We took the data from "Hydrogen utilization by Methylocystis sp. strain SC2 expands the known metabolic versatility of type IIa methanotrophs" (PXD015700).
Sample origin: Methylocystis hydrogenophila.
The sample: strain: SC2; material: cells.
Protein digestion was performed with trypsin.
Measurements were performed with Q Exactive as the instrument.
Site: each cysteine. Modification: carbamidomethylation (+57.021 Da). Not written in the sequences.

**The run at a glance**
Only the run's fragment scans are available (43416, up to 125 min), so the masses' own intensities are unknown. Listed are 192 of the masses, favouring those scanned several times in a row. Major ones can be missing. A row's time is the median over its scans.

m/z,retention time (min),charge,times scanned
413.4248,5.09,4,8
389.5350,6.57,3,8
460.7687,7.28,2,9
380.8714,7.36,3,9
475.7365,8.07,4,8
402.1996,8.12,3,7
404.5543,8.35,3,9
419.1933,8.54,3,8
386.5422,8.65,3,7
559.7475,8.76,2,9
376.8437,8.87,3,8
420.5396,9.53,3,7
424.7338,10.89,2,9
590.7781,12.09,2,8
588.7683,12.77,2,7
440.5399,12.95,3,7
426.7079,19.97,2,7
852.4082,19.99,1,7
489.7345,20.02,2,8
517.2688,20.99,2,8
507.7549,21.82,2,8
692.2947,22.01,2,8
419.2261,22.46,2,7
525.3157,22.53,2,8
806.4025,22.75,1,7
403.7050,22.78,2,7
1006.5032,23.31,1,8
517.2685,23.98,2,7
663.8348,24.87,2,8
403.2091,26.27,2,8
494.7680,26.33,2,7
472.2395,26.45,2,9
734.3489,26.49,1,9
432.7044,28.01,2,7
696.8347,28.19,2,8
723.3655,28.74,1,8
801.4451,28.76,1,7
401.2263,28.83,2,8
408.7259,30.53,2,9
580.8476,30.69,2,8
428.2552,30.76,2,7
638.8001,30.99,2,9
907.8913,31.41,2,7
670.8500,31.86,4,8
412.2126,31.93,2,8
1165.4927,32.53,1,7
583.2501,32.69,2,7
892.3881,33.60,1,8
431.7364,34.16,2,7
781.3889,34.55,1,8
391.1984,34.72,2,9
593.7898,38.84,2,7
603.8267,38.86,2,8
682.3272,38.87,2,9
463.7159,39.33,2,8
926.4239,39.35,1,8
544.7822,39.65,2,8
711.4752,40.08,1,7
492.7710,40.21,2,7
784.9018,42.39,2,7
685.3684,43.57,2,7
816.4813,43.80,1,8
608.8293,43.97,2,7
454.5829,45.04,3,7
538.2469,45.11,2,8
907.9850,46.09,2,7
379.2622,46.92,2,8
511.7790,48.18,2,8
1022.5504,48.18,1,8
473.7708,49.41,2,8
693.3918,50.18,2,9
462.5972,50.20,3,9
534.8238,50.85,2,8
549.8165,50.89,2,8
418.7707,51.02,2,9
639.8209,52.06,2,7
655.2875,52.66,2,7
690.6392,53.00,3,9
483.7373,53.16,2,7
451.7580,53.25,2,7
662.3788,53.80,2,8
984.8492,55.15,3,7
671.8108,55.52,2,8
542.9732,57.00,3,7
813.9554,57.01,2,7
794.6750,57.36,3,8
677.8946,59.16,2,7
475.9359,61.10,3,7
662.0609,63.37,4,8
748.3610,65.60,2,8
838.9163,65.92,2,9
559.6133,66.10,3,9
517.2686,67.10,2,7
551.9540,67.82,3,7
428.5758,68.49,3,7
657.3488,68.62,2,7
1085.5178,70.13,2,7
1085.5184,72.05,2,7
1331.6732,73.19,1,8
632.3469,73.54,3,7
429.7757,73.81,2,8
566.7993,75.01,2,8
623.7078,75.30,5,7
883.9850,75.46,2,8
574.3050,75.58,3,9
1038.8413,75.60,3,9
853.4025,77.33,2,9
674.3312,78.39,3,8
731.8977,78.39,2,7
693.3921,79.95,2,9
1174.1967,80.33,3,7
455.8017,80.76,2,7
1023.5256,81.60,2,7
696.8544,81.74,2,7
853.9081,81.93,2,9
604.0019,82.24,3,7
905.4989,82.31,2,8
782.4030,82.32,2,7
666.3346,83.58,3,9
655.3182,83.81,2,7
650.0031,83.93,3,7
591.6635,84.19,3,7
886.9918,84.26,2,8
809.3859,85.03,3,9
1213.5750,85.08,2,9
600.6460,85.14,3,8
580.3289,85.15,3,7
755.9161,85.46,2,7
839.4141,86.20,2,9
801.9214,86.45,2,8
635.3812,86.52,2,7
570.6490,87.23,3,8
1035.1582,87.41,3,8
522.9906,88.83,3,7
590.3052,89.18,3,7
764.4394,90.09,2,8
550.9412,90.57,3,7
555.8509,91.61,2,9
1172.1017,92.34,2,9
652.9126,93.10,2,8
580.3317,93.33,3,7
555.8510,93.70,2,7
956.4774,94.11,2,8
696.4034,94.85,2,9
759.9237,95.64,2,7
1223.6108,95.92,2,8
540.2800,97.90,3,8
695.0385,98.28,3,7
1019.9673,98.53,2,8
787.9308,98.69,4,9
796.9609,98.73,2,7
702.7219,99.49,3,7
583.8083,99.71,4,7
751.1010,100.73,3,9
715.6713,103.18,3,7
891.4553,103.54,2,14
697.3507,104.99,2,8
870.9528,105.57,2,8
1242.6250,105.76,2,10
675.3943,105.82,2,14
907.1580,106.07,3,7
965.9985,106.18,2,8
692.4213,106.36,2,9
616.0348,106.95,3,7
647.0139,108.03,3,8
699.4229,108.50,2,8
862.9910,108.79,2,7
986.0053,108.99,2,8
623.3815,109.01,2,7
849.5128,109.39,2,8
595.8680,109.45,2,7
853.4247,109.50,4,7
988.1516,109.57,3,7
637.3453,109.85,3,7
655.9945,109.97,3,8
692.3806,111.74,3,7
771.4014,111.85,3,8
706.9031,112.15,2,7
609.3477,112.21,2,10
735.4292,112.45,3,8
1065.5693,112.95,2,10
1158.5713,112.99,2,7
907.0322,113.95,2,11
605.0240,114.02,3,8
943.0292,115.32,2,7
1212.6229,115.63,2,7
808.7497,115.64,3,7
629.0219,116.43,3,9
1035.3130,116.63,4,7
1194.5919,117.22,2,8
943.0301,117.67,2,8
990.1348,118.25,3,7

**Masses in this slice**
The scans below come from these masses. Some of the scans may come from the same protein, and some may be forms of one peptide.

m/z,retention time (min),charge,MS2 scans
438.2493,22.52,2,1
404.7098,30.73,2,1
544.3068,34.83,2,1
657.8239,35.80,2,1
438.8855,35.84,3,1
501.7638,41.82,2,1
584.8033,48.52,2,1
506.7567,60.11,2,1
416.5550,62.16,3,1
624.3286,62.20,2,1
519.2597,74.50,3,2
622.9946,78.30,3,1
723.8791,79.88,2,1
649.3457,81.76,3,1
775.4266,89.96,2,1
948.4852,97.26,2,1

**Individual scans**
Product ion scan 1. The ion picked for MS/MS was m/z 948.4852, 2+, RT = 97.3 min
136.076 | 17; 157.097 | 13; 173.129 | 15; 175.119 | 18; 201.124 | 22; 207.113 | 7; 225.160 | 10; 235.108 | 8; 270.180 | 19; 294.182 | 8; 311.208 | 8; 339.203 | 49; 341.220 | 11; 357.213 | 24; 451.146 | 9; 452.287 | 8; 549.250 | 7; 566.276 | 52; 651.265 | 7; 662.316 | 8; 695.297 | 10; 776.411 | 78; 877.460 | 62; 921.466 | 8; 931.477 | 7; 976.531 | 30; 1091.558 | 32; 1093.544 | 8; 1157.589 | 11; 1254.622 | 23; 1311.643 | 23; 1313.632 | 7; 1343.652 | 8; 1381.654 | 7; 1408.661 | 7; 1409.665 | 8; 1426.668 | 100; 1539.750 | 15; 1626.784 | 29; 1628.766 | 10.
Ranked matches:
1. GVISLDGYDVTPLPMYR (prob. 99%)
Peak identities:
136.076 | 17 immonium Y; 157.097 | 13 b2; 173.129 | 15 IS-28 internal; 175.119 | 18 y1; 201.124 | 22 IS internal; 207.113 | 7 ?; 225.160 | 10 ?; 235.108 | 8 ?; 270.180 | 19 b3; 294.182 | 8 ?; 311.208 | 8 ?; 339.203 | 49 b4-18; 341.220 | 11 ?; 357.213 | 24 b4; 451.146 | 9 DGYD internal; 452.287 | 8 b5-18; 549.250 | 7 y4-17; 566.276 | 52 y4; 651.265 | 7 ?; 662.316 | 8 ?; 695.297 | 10 ?; 776.411 | 78 y6; 877.460 | 62 y7; 921.466 | 8 ?; 931.477 | 7 ?; 976.531 | 30 y8; 1091.558 | 32 y9; 1093.544 | 8 ?; 1157.589 | 11 ?; 1254.622 | 23 y10; 1311.643 | 23 y11; 1313.632 | 7 ?; 1343.652 | 8 ?; 1381.654 | 7 ?; 1408.661 | 7 y12-18; 1409.665 | 8 y12-18 iso1; 1426.668 | 100 y12; 1539.750 | 15 y13; 1626.784 | 29 y14; 1628.766 | 10 ?.

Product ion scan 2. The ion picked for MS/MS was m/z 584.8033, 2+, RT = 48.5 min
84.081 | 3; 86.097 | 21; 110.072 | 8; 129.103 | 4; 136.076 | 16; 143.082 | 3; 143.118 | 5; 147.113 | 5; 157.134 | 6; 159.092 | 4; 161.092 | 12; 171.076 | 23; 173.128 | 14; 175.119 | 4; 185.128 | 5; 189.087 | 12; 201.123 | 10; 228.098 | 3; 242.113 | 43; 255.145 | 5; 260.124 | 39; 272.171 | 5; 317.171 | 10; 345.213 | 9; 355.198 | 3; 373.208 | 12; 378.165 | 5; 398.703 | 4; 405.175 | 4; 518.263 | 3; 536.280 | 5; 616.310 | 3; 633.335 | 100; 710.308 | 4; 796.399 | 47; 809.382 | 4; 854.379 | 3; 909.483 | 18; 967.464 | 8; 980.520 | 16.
Ranked matches:
1. TSALYPTYPR (prob. 99%)
Peak identities:
84.081 | 3 ?; 86.097 | 21 immonium L/I; 110.072 | 8 ?; 129.103 | 4 ?; 136.076 | 16 immonium Y; 143.082 | 3 ?; 143.118 | 5 ?; 147.113 | 5 ?; 157.134 | 6 AL-28 internal; 159.092 | 4 ?; 161.092 | 12 a2; 171.076 | 23 b2-18; 173.128 | 14 ?; 175.119 | 4 y1; 185.128 | 5 AL internal; 189.087 | 12 b2; 201.123 | 10 ?; 228.098 | 3 ?; 242.113 | 43 b3-18; 255.145 | 5 y2-17; 260.124 | 39 b3; 272.171 | 5 y2; 317.171 | 10 y5(2+); 345.213 | 9 a4; 355.198 | 3 b4-18; 373.208 | 12 b4; 378.165 | 5 ?; 398.703 | 4 y6(2+); 405.175 | 4 ?; 518.263 | 3 b5-18; 536.280 | 5 ?; 616.310 | 3 y5-17; 633.335 | 100 ?; 710.308 | 4 ?; 796.399 | 47 y6; 809.382 | 4 ?; 854.379 | 3 ?; 909.483 | 18 y7; 967.464 | 8 ?; 980.520 | 16 y8.

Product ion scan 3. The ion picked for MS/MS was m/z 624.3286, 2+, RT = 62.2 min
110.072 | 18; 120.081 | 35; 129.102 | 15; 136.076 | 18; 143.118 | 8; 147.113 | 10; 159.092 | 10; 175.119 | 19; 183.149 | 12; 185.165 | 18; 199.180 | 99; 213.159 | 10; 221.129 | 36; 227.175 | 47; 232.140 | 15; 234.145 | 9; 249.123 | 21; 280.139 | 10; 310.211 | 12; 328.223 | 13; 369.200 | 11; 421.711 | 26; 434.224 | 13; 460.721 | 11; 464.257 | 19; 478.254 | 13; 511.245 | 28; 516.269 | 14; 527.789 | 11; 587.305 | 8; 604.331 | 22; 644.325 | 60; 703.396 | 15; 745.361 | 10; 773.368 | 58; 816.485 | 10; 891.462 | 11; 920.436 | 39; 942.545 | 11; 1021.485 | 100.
Ranked matches:
1. LITFEGAFHGR (prob. 99%)
Peak identities:
110.072 | 18 immonium H; 120.081 | 35 immonium F; 129.102 | 15 ?; 136.076 | 18 ?; 143.118 | 8 ?; 147.113 | 10 ?; 159.092 | 10 ?; 175.119 | 19 y1; 183.149 | 12 ?; 185.165 | 18 ?; 199.180 | 99 a2; 213.159 | 10 ?; 221.129 | 36 TF-28 internal; 227.175 | 47 b2; 232.140 | 15 y2; 234.145 | 9 ?; 249.123 | 21 TF internal; 280.139 | 10 ?; 310.211 | 12 b3-18; 328.223 | 13 b3; 369.200 | 11 y3; 421.711 | 26 ?; 434.224 | 13 ?; 460.721 | 11 y8(2+); 464.257 | 19 ?; 478.254 | 13 ?; 511.245 | 28 y9(2+); 516.269 | 14 y4; 527.789 | 11 ?; 587.305 | 8 y5; 604.331 | 22 b5; 644.325 | 60 y6; 703.396 | 15 ?; 745.361 | 10 ?; 773.368 | 58 y7; 816.485 | 10 ?; 891.462 | 11 ?; 920.436 | 39 y8; 942.545 | 11 ?; 1021.485 | 100 y9.

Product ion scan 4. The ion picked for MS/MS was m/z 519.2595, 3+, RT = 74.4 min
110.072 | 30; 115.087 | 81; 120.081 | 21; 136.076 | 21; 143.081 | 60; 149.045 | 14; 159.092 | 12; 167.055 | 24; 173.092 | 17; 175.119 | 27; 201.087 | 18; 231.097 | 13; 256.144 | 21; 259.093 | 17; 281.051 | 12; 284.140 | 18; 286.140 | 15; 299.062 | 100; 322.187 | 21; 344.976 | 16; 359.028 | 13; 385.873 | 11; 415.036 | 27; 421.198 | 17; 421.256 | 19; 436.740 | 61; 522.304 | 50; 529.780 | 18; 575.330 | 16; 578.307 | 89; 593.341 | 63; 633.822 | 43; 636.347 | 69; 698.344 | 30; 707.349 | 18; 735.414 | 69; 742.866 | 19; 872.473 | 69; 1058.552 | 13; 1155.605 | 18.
Ranked matches:
1. AAEEPWHVSNLFR (prob. 98%)
Peak identities:
110.072 | 30 immonium H; 115.087 | 81 a2; 120.081 | 21 immonium F; 136.076 | 21 ?; 143.081 | 60 b2; 149.045 | 14 ?; 159.092 | 12 immonium W; 167.055 | 24 ?; 173.092 | 17 AE-28 internal; 175.119 | 27 y1; 201.087 | 18 AE internal; 231.097 | 13 EE-28 internal; 256.144 | 21 PW-28 internal; 259.093 | 17 EE internal; 281.051 | 12 ?; 284.140 | 18 PW internal; 286.140 | 15 ?; 299.062 | 100 ?; 322.187 | 21 y2; 344.976 | 16 ?; 359.028 | 13 ?; 385.873 | 11 ?; 415.036 | 27 ?; 421.198 | 17 PWH internal; 421.256 | 19 ?; 436.740 | 61 y7(2+); 522.304 | 50 ?; 529.780 | 18 y8(2+); 575.330 | 16 ?; 578.307 | 89 y9(2+); 593.341 | 63 ?; 633.822 | 43 y10-18(2+); 636.347 | 69 y5; 698.344 | 30 y11-18(2+); 707.349 | 18 y11(2+); 735.414 | 69 y6; 742.866 | 19 y12(2+); 872.473 | 69 y7; 1058.552 | 13 y8; 1155.605 | 18 y9.

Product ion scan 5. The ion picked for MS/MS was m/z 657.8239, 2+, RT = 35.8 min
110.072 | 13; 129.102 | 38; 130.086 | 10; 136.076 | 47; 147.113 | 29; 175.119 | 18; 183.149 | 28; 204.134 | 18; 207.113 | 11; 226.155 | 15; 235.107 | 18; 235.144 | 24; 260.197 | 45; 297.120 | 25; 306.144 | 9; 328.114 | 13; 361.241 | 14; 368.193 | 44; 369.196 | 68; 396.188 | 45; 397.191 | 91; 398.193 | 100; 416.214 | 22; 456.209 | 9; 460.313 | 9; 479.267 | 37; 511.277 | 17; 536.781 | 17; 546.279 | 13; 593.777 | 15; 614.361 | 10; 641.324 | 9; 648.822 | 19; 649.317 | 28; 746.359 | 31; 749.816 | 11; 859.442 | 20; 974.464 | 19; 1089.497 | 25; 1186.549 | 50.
Ranked matches:
1. KPDDIAEGQWR (prob. 99%)
Peak identities:
110.072 | 13 ?; 129.102 | 38 ?; 130.086 | 10 ?; 136.076 | 47 ?; 147.113 | 29 ?; 175.119 | 18 y1; 183.149 | 28 ?; 204.134 | 18 ?; 207.113 | 11 ?; 226.155 | 15 b2; 235.107 | 18 ?; 235.144 | 24 ?; 260.197 | 45 ?; 297.120 | 25 ?; 306.144 | 9 ?; 328.114 | 13 PDD internal; 361.241 | 14 ?; 368.193 | 44 ?; 369.196 | 68 ?; 396.188 | 45 ?; 397.191 | 91 ?; 398.193 | 100 ?; 416.214 | 22 ?; 456.209 | 9 b4; 460.313 | 9 ?; 479.267 | 37 ?; 511.277 | 17 ?; 536.781 | 17 ?; 546.279 | 13 y4; 593.777 | 15 y10(2+); 614.361 | 10 ?; 641.324 | 9 ?; 648.822 | 19 precursor-18(2+); 649.317 | 28 precursor-17(2+); 746.359 | 31 y6; 749.816 | 11 ?; 859.442 | 20 y7; 974.464 | 19 y8; 1089.497 | 25 y9; 1186.549 | 50 y10.

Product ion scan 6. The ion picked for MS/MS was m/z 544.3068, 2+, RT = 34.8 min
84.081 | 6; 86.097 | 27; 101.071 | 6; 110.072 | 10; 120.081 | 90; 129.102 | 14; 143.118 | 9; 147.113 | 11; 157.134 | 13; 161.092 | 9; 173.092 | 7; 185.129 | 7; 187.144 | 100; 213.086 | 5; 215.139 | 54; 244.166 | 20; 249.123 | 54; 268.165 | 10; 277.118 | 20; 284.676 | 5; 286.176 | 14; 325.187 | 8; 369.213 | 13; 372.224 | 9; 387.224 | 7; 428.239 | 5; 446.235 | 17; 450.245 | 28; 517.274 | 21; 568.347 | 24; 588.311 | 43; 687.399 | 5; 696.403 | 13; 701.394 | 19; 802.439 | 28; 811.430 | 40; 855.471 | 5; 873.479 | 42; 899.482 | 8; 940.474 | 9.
Ranked matches:
1. TLATIAAGGNAK (prob. 99%)
Peak identities:
84.081 | 6 immonium K-17; 86.097 | 27 immonium L/I; 101.071 | 6 ?; 110.072 | 10 ?; 120.081 | 90 ?; 129.102 | 14 y1-18; 143.118 | 9 ?; 147.113 | 11 y1; 157.134 | 13 LA-28 internal; 161.092 | 9 ?; 173.092 | 7 AT internal; 185.129 | 7 LA internal; 187.144 | 100 a2; 213.086 | 5 ?; 215.139 | 54 b2; 244.166 | 20 ?; 249.123 | 54 ?; 268.165 | 10 b3-18; 277.118 | 20 ?; 284.676 | 5 ?; 286.176 | 14 b3; 325.187 | 8 ?; 369.213 | 13 b4-18; 372.224 | 9 ?; 387.224 | 7 b4; 428.239 | 5 y10-18(2+); 446.235 | 17 y5; 450.245 | 28 ?; 517.274 | 21 y6; 568.347 | 24 ?; 588.311 | 43 y7; 687.399 | 5 ?; 696.403 | 13 ?; 701.394 | 19 y8; 802.439 | 28 y9; 811.430 | 40 ?; 855.471 | 5 y10-18; 873.479 | 42 y10; 899.482 | 8 ?; 940.474 | 9 ?.

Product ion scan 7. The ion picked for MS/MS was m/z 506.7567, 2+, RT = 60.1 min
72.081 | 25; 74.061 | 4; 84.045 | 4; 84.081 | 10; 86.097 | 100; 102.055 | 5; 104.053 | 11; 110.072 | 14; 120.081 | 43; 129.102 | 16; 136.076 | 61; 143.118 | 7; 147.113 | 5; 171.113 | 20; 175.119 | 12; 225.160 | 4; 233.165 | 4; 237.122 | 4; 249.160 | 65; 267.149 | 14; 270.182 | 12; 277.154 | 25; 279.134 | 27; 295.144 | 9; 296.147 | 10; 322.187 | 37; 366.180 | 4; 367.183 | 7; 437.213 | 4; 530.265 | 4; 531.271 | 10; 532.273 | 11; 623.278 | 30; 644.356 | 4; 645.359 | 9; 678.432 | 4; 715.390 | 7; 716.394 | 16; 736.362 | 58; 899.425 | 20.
Ranked matches:
1. IYLGEDFR (prob. 99%)
Peak identities:
72.081 | 25 ?; 74.061 | 4 ?; 84.045 | 4 immonium E-18; 84.081 | 10 ?; 86.097 | 100 immonium L/I; 102.055 | 5 immonium E; 104.053 | 11 ?; 110.072 | 14 ?; 120.081 | 43 immonium F; 129.102 | 16 ?; 136.076 | 61 immonium Y; 143.118 | 7 LG-28 internal; 147.113 | 5 ?; 171.113 | 20 LG internal; 175.119 | 12 y1; 225.160 | 4 ?; 233.165 | 4 ?; 237.122 | 4 ?; 249.160 | 65 a2; 267.149 | 14 ?; 270.182 | 12 ?; 277.154 | 25 b2; 279.134 | 27 ?; 295.144 | 9 ?; 296.147 | 10 ?; 322.187 | 37 y2; 366.180 | 4 ?; 367.183 | 7 ?; 437.213 | 4 y3; 530.265 | 4 ?; 531.271 | 10 ?; 532.273 | 11 ?; 623.278 | 30 y5; 644.356 | 4 ?; 645.359 | 9 ?; 678.432 | 4 ?; 715.390 | 7 ?; 716.394 | 16 ?; 736.362 | 58 y6; 899.425 | 20 y7.

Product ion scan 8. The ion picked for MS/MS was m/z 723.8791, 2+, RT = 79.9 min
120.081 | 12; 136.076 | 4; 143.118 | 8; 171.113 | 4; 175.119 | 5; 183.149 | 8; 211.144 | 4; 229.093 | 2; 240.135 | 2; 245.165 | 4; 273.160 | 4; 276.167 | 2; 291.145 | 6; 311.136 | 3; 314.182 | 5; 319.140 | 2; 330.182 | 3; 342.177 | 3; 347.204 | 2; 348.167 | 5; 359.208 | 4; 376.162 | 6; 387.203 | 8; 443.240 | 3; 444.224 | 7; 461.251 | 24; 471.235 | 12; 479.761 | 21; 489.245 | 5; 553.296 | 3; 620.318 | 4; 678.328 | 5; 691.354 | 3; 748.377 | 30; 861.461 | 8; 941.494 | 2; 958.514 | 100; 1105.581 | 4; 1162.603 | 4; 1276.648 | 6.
Ranked matches:
1. GLGGGFPLGACLATR (prob. 99%)
Peak identities:
120.081 | 12 immonium F; 136.076 | 4 ?; 143.118 | 8 a2; 171.113 | 4 b2; 175.119 | 5 y1; 183.149 | 8 PL-28 internal; 211.144 | 4 PL internal; 229.093 | 2 ?; 240.135 | 2 ?; 245.165 | 4 ?; 273.160 | 4 ?; 276.167 | 2 y2; 291.145 | 6 ?; 311.136 | 3 ?; 314.182 | 5 a5; 319.140 | 2 GGGF internal; 330.182 | 3 ?; 342.177 | 3 b5; 347.204 | 2 y3; 348.167 | 5 ?; 359.208 | 4 ?; 376.162 | 6 ?; 387.203 | 8 ?; 443.240 | 3 ?; 444.224 | 7 ?; 461.251 | 24 a6; 471.235 | 12 b6-18; 479.761 | 21 y9(2+); 489.245 | 5 b6; 553.296 | 3 y10(2+); 620.318 | 4 y5; 678.328 | 5 ?; 691.354 | 3 y6; 748.377 | 30 y7; 861.461 | 8 y8; 941.494 | 2 y9-17; 958.514 | 100 y9; 1105.581 | 4 y10; 1162.603 | 4 y11; 1276.648 | 6 y13.

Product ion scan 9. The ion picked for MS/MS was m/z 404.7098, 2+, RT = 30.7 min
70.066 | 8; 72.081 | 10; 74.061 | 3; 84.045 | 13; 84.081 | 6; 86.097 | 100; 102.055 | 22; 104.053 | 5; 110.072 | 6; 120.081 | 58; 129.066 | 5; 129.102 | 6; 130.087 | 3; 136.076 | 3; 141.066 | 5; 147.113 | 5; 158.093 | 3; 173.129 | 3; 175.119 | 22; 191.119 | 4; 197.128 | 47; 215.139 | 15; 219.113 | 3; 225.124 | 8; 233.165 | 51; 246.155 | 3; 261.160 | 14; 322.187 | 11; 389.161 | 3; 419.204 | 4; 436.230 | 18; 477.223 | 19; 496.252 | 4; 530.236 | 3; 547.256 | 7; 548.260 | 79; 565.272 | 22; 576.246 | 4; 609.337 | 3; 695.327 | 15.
Ranked matches:
1. LFAACAR (prob. 98%)
Peak identities:
70.066 | 8 ?; 72.081 | 10 ?; 74.061 | 3 ?; 84.045 | 13 ?; 84.081 | 6 ?; 86.097 | 100 immonium L/I; 102.055 | 22 ?; 104.053 | 5 ?; 110.072 | 6 ?; 120.081 | 58 immonium F; 129.066 | 5 ?; 129.102 | 6 ?; 130.087 | 3 ?; 136.076 | 3 ?; 141.066 | 5 ?; 147.113 | 5 ?; 158.093 | 3 y1-17; 173.129 | 3 ?; 175.119 | 22 y1; 191.119 | 4 FA-28 internal; 197.128 | 47 ?; 215.139 | 15 ?; 219.113 | 3 FA internal; 225.124 | 8 ?; 233.165 | 51 a2; 246.155 | 3 y2; 261.160 | 14 b2; 322.187 | 11 ?; 389.161 | 3 y3-17; 419.204 | 4 ?; 436.230 | 18 ?; 477.223 | 19 y4; 496.252 | 4 ?; 530.236 | 3 ?; 547.256 | 7 ?; 548.260 | 79 y5; 565.272 | 22 ?; 576.246 | 4 ?; 609.337 | 3 ?; 695.327 | 15 y6.

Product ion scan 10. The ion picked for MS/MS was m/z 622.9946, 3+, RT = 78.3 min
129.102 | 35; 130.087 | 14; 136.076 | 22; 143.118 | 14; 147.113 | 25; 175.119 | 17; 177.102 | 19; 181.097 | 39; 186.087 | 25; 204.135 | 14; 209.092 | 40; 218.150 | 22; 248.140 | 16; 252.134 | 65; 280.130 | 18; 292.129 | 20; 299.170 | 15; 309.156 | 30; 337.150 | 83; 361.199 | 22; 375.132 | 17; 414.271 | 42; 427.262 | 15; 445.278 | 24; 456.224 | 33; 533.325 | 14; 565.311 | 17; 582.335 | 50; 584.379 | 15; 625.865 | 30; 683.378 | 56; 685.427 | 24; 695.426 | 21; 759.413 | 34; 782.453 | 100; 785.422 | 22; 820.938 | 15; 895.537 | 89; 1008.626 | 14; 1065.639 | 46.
Ranked matches:
1. EPAGFDGQGLLSIHNLAK (prob. 99%)
Peak identities:
129.102 | 35 y1-18; 130.087 | 14 y1-17; 136.076 | 22 ?; 143.118 | 14 ?; 147.113 | 25 y1; 175.119 | 17 ?; 177.102 | 19 ?; 181.097 | 39 ?; 186.087 | 25 GQ internal; 204.135 | 14 ?; 209.092 | 40 b2-18; 218.150 | 22 y2; 248.140 | 16 ?; 252.134 | 65 ?; 280.130 | 18 b3-18; 292.129 | 20 ?; 299.170 | 15 QGL internal; 309.156 | 30 ?; 337.150 | 83 b4-18; 361.199 | 22 ?; 375.132 | 17 ?; 414.271 | 42 ?; 427.262 | 15 ?; 445.278 | 24 y4; 456.224 | 33 ?; 533.325 | 14 y10(2+); 565.311 | 17 y5-17; 582.335 | 50 y5; 584.379 | 15 ?; 625.865 | 30 y12(2+); 683.378 | 56 y13(2+); 685.427 | 24 ?; 695.426 | 21 y6; 759.413 | 34 ?; 782.453 | 100 y7; 785.422 | 22 y15(2+); 820.938 | 15 y16(2+); 895.537 | 89 y8; 1008.626 | 14 y9; 1065.639 | 46 y10.

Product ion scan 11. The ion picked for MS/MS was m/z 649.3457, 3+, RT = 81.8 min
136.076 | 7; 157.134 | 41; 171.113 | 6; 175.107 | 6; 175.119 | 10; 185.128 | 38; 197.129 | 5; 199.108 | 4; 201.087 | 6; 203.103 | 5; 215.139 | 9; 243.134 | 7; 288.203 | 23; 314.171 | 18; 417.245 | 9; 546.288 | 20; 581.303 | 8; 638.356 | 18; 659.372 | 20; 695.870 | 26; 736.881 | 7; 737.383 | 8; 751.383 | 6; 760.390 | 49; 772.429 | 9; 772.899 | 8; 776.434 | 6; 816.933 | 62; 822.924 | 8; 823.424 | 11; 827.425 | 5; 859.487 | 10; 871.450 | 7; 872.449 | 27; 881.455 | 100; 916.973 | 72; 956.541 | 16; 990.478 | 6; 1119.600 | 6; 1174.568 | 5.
Ranked matches: unknown

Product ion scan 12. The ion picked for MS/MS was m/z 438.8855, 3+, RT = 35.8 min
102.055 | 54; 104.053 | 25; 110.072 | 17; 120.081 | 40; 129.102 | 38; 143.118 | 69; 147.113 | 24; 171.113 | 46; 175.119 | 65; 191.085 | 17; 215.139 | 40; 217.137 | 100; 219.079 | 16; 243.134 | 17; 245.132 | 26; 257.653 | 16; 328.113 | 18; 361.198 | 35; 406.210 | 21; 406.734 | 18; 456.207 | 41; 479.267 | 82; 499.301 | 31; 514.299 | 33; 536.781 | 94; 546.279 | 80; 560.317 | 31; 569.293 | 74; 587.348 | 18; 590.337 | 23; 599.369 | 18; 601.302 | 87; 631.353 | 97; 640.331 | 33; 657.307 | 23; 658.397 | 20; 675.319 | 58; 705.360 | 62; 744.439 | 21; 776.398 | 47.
Same neutral mass as scan 5, in a different charge state and at about the same time. The peaks in common include that scan's b4, y1 and y4.
Ranked matches:
1. KPDDIAEGQWR (prob. 99%)
Peak identities:
102.055 | 54 immonium E; 104.053 | 25 ?; 110.072 | 17 ?; 120.081 | 40 ?; 129.102 | 38 ?; 143.118 | 69 ?; 147.113 | 24 ?; 171.113 | 46 ?; 175.119 | 65 y1; 191.085 | 17 ?; 215.139 | 40 ?; 217.137 | 100 ?; 219.079 | 16 ?; 243.134 | 17 ?; 245.132 | 26 y3(2+); 257.653 | 16 ?; 328.113 | 18 PDD internal; 361.198 | 35 y2; 406.210 | 21 ?; 406.734 | 18 ?; 456.207 | 41 b4; 479.267 | 82 ?; 499.301 | 31 ?; 514.299 | 33 ?; 536.781 | 94 ?; 546.279 | 80 y4; 560.317 | 31 ?; 569.293 | 74 b5; 587.348 | 18 ?; 590.337 | 23 ?; 599.369 | 18 ?; 601.302 | 87 ?; 631.353 | 97 ?; 640.331 | 33 b6; 657.307 | 23 y5-18; 658.397 | 20 ?; 675.319 | 58 y5; 705.360 | 62 ?; 744.439 | 21 ?; 776.398 | 47 ?.

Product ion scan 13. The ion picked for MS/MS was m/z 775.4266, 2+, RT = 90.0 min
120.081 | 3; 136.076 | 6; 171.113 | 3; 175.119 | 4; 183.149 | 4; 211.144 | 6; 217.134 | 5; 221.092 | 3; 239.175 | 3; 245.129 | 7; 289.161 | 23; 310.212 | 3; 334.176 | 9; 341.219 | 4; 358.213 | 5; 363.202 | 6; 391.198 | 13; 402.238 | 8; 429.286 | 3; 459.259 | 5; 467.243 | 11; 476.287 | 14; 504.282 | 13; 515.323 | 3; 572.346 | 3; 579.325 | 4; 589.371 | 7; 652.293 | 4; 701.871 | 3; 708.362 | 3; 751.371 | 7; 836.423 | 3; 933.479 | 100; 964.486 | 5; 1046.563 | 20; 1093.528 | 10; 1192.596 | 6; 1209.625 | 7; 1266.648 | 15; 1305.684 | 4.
Ranked matches:
1. LGIGYLPQEASVFR (prob. 90%)
Peak identities:
120.081 | 3 immonium F; 136.076 | 6 immonium Y; 171.113 | 3 b2; 175.119 | 4 y1; 183.149 | 4 LP-28 internal; 211.144 | 6 LP internal; 217.134 | 5 ?; 221.092 | 3 GY internal; 239.175 | 3 ?; 245.129 | 7 ?; 289.161 | 23 ?; 310.212 | 3 ?; 334.176 | 9 IGY internal; 341.219 | 4 b4; 358.213 | 5 ?; 363.202 | 6 ?; 391.198 | 13 GIGY internal; 402.238 | 8 ?; 429.286 | 3 ?; 459.259 | 5 ?; 467.243 | 11 y8(2+); 476.287 | 14 a5; 504.282 | 13 b5; 515.323 | 3 ?; 572.346 | 3 ?; 579.325 | 4 y5; 589.371 | 7 ?; 652.293 | 4 ?; 701.871 | 3 ?; 708.362 | 3 y6; 751.371 | 7 ?; 836.423 | 3 y7; 933.479 | 100 y8; 964.486 | 5 ?; 1046.563 | 20 y9; 1093.528 | 10 ?; 1192.596 | 6 y10-17; 1209.625 | 7 y10; 1266.648 | 15 y11; 1305.684 | 4 ?.

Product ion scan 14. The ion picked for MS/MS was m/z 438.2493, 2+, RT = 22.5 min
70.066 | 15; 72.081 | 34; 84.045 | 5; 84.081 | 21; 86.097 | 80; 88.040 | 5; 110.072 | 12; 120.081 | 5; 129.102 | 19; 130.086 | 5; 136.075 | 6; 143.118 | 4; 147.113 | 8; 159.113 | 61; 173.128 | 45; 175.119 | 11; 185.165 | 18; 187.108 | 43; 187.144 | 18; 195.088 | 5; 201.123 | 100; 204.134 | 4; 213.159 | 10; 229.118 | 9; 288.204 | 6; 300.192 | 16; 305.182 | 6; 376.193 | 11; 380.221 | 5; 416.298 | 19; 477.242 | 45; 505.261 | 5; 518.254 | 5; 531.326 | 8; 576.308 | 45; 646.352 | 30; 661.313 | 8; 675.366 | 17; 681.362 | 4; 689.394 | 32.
Ranked matches:
1. SVIVTGGSR (prob. 99%)
Peak identities:
70.066 | 15 ?; 72.081 | 34 immonium V; 84.045 | 5 ?; 84.081 | 21 ?; 86.097 | 80 immonium L/I; 88.040 | 5 ?; 110.072 | 12 ?; 120.081 | 5 ?; 129.102 | 19 ?; 130.086 | 5 ?; 136.075 | 6 ?; 143.118 | 4 ?; 147.113 | 8 ?; 159.113 | 61 a2; 173.128 | 45 VT-28 internal; 175.119 | 11 y1; 185.165 | 18 VI-28 internal; 187.108 | 43 b2; 187.144 | 18 ?; 195.088 | 5 ?; 201.123 | 100 VT internal; 204.134 | 4 ?; 213.159 | 10 VI internal; 229.118 | 9 ?; 288.204 | 6 ?; 300.192 | 16 b3; 305.182 | 6 ?; 376.193 | 11 y4; 380.221 | 5 ?; 416.298 | 19 ?; 477.242 | 45 y5; 505.261 | 5 ?; 518.254 | 5 ?; 531.326 | 8 ?; 576.308 | 45 y6; 646.352 | 30 ?; 661.313 | 8 ?; 675.366 | 17 ?; 681.362 | 4 ?; 689.394 | 32 y7.

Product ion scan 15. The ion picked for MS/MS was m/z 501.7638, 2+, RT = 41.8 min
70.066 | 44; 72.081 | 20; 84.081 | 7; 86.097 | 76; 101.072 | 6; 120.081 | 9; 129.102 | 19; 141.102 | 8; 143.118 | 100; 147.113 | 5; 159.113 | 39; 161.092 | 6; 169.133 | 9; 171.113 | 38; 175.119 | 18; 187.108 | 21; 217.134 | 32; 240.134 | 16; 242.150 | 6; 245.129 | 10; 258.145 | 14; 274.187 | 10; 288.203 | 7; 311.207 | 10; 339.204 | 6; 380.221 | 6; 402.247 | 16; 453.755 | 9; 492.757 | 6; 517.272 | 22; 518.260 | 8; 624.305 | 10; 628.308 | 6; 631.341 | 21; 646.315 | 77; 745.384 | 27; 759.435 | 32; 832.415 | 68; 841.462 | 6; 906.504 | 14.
Ranked matches:
1. GLSVEDNIR (prob. 99%)
Peak identities:
70.066 | 44 ?; 72.081 | 20 immonium V; 84.081 | 7 ?; 86.097 | 76 immonium L/I; 101.072 | 6 ?; 120.081 | 9 ?; 129.102 | 19 ?; 141.102 | 8 ?; 143.118 | 100 a2; 147.113 | 5 ?; 159.113 | 39 SV-28 internal; 161.092 | 6 ?; 169.133 | 9 ?; 171.113 | 38 b2; 175.119 | 18 y1; 187.108 | 21 SV internal; 217.134 | 32 ?; 240.134 | 16 b3-18; 242.150 | 6 ?; 245.129 | 10 ?; 258.145 | 14 b3; 274.187 | 10 ?; 288.203 | 7 y2; 311.207 | 10 ?; 339.204 | 6 b4-18; 380.221 | 6 ?; 402.247 | 16 y3; 453.755 | 9 ?; 492.757 | 6 precursor-18(2+); 517.272 | 22 y4; 518.260 | 8 ?; 624.305 | 10 ?; 628.308 | 6 y5-18; 631.341 | 21 ?; 646.315 | 77 y5; 745.384 | 27 y6; 759.435 | 32 ?; 832.415 | 68 y7; 841.462 | 6 ?; 906.504 | 14 ?.

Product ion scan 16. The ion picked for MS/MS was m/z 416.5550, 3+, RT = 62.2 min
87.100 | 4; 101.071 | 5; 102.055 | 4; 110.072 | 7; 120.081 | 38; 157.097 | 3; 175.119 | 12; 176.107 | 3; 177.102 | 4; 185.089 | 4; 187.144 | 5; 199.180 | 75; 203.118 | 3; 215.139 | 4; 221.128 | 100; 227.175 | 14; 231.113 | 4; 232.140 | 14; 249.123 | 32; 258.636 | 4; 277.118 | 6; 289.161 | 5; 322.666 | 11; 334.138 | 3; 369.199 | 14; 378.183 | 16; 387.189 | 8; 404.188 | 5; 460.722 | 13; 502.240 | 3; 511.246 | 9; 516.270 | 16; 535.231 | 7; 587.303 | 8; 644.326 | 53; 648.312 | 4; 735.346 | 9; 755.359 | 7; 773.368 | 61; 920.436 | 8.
The same neutral mass as scan 3, at another charge and at about the same time. The peaks in common include scan 3's y3, y4, y5, y6, y7, y8, y8(2+) and y9(2+).
Ranked matches:
1. LITFEGAFHGR (prob. 99%)
Peak identities:
87.100 | 4 ?; 101.071 | 5 ?; 102.055 | 4 immonium E; 110.072 | 7 immonium H; 120.081 | 38 immonium F; 157.097 | 3 ?; 175.119 | 12 y1; 176.107 | 3 ?; 177.102 | 4 ?; 185.089 | 4 ?; 187.144 | 5 IT-28 internal; 199.180 | 75 a2; 203.118 | 3 ?; 215.139 | 4 IT internal; 221.128 | 100 TF-28 internal; 227.175 | 14 b2; 231.113 | 4 TF-18 internal; 232.140 | 14 y2; 249.123 | 32 TF internal; 258.636 | 4 y4(2+); 277.118 | 6 FE internal; 289.161 | 5 ?; 322.666 | 11 y6(2+); 334.138 | 3 FEG internal; 369.199 | 14 y3; 378.183 | 16 y7-18(2+); 387.189 | 8 y7(2+); 404.188 | 5 ?; 460.722 | 13 y8(2+); 502.240 | 3 y9-18(2+); 511.246 | 9 y9(2+); 516.270 | 16 y4; 535.231 | 7 ?; 587.303 | 8 y5; 644.326 | 53 y6; 648.312 | 4 ?; 735.346 | 9 ?; 755.359 | 7 y7-18; 773.368 | 61 y7; 920.436 | 8 y8.

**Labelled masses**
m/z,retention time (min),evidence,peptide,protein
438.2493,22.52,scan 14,SVIVTGGSR,fabG
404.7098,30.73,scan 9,LFAACAR,argD
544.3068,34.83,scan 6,TLATIAAGGNAK,argD
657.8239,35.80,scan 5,KPDDIAEGQWR,lptB
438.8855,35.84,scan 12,KPDDIAEGQWR,lptB
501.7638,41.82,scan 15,GLSVEDNIR,lptB
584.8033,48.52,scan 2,TSALYPTYPR,argD
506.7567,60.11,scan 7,IYLGEDFR,lptB
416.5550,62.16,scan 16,LITFEGAFHGR,argD
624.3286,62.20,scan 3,LITFEGAFHGR,argD
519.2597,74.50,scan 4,AAEEPWHVSNLFR,argD
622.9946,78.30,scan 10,EPAGFDGQGLLSIHNLAK,lptB
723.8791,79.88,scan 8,GLGGGFPLGACLATR,argD
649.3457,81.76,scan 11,not assigned,-
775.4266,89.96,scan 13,LGIGYLPQEASVFR,lptB
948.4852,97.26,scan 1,GVISLDGYDVTPLPMYR,a variant or close relative of lptB

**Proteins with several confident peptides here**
- Scans 1, 5, 7, 10, 12, 13 and 15: 6 peptides of Lipopolysaccharide export system ATP-binding protein LptB (lptB, A0A3G8M760, Methylocystis rosea) or of its close relatives.
- Scans 2, 3, 4, 6, 8, 9 and 16: 6 peptides of Acetylornithine aminotransferase (argD, A0ABX6EIZ1, Methylocystis rosea). These scans cover residues 2-11, 58-70, 122-144, 244-258 and 381-387 of its 398 residues.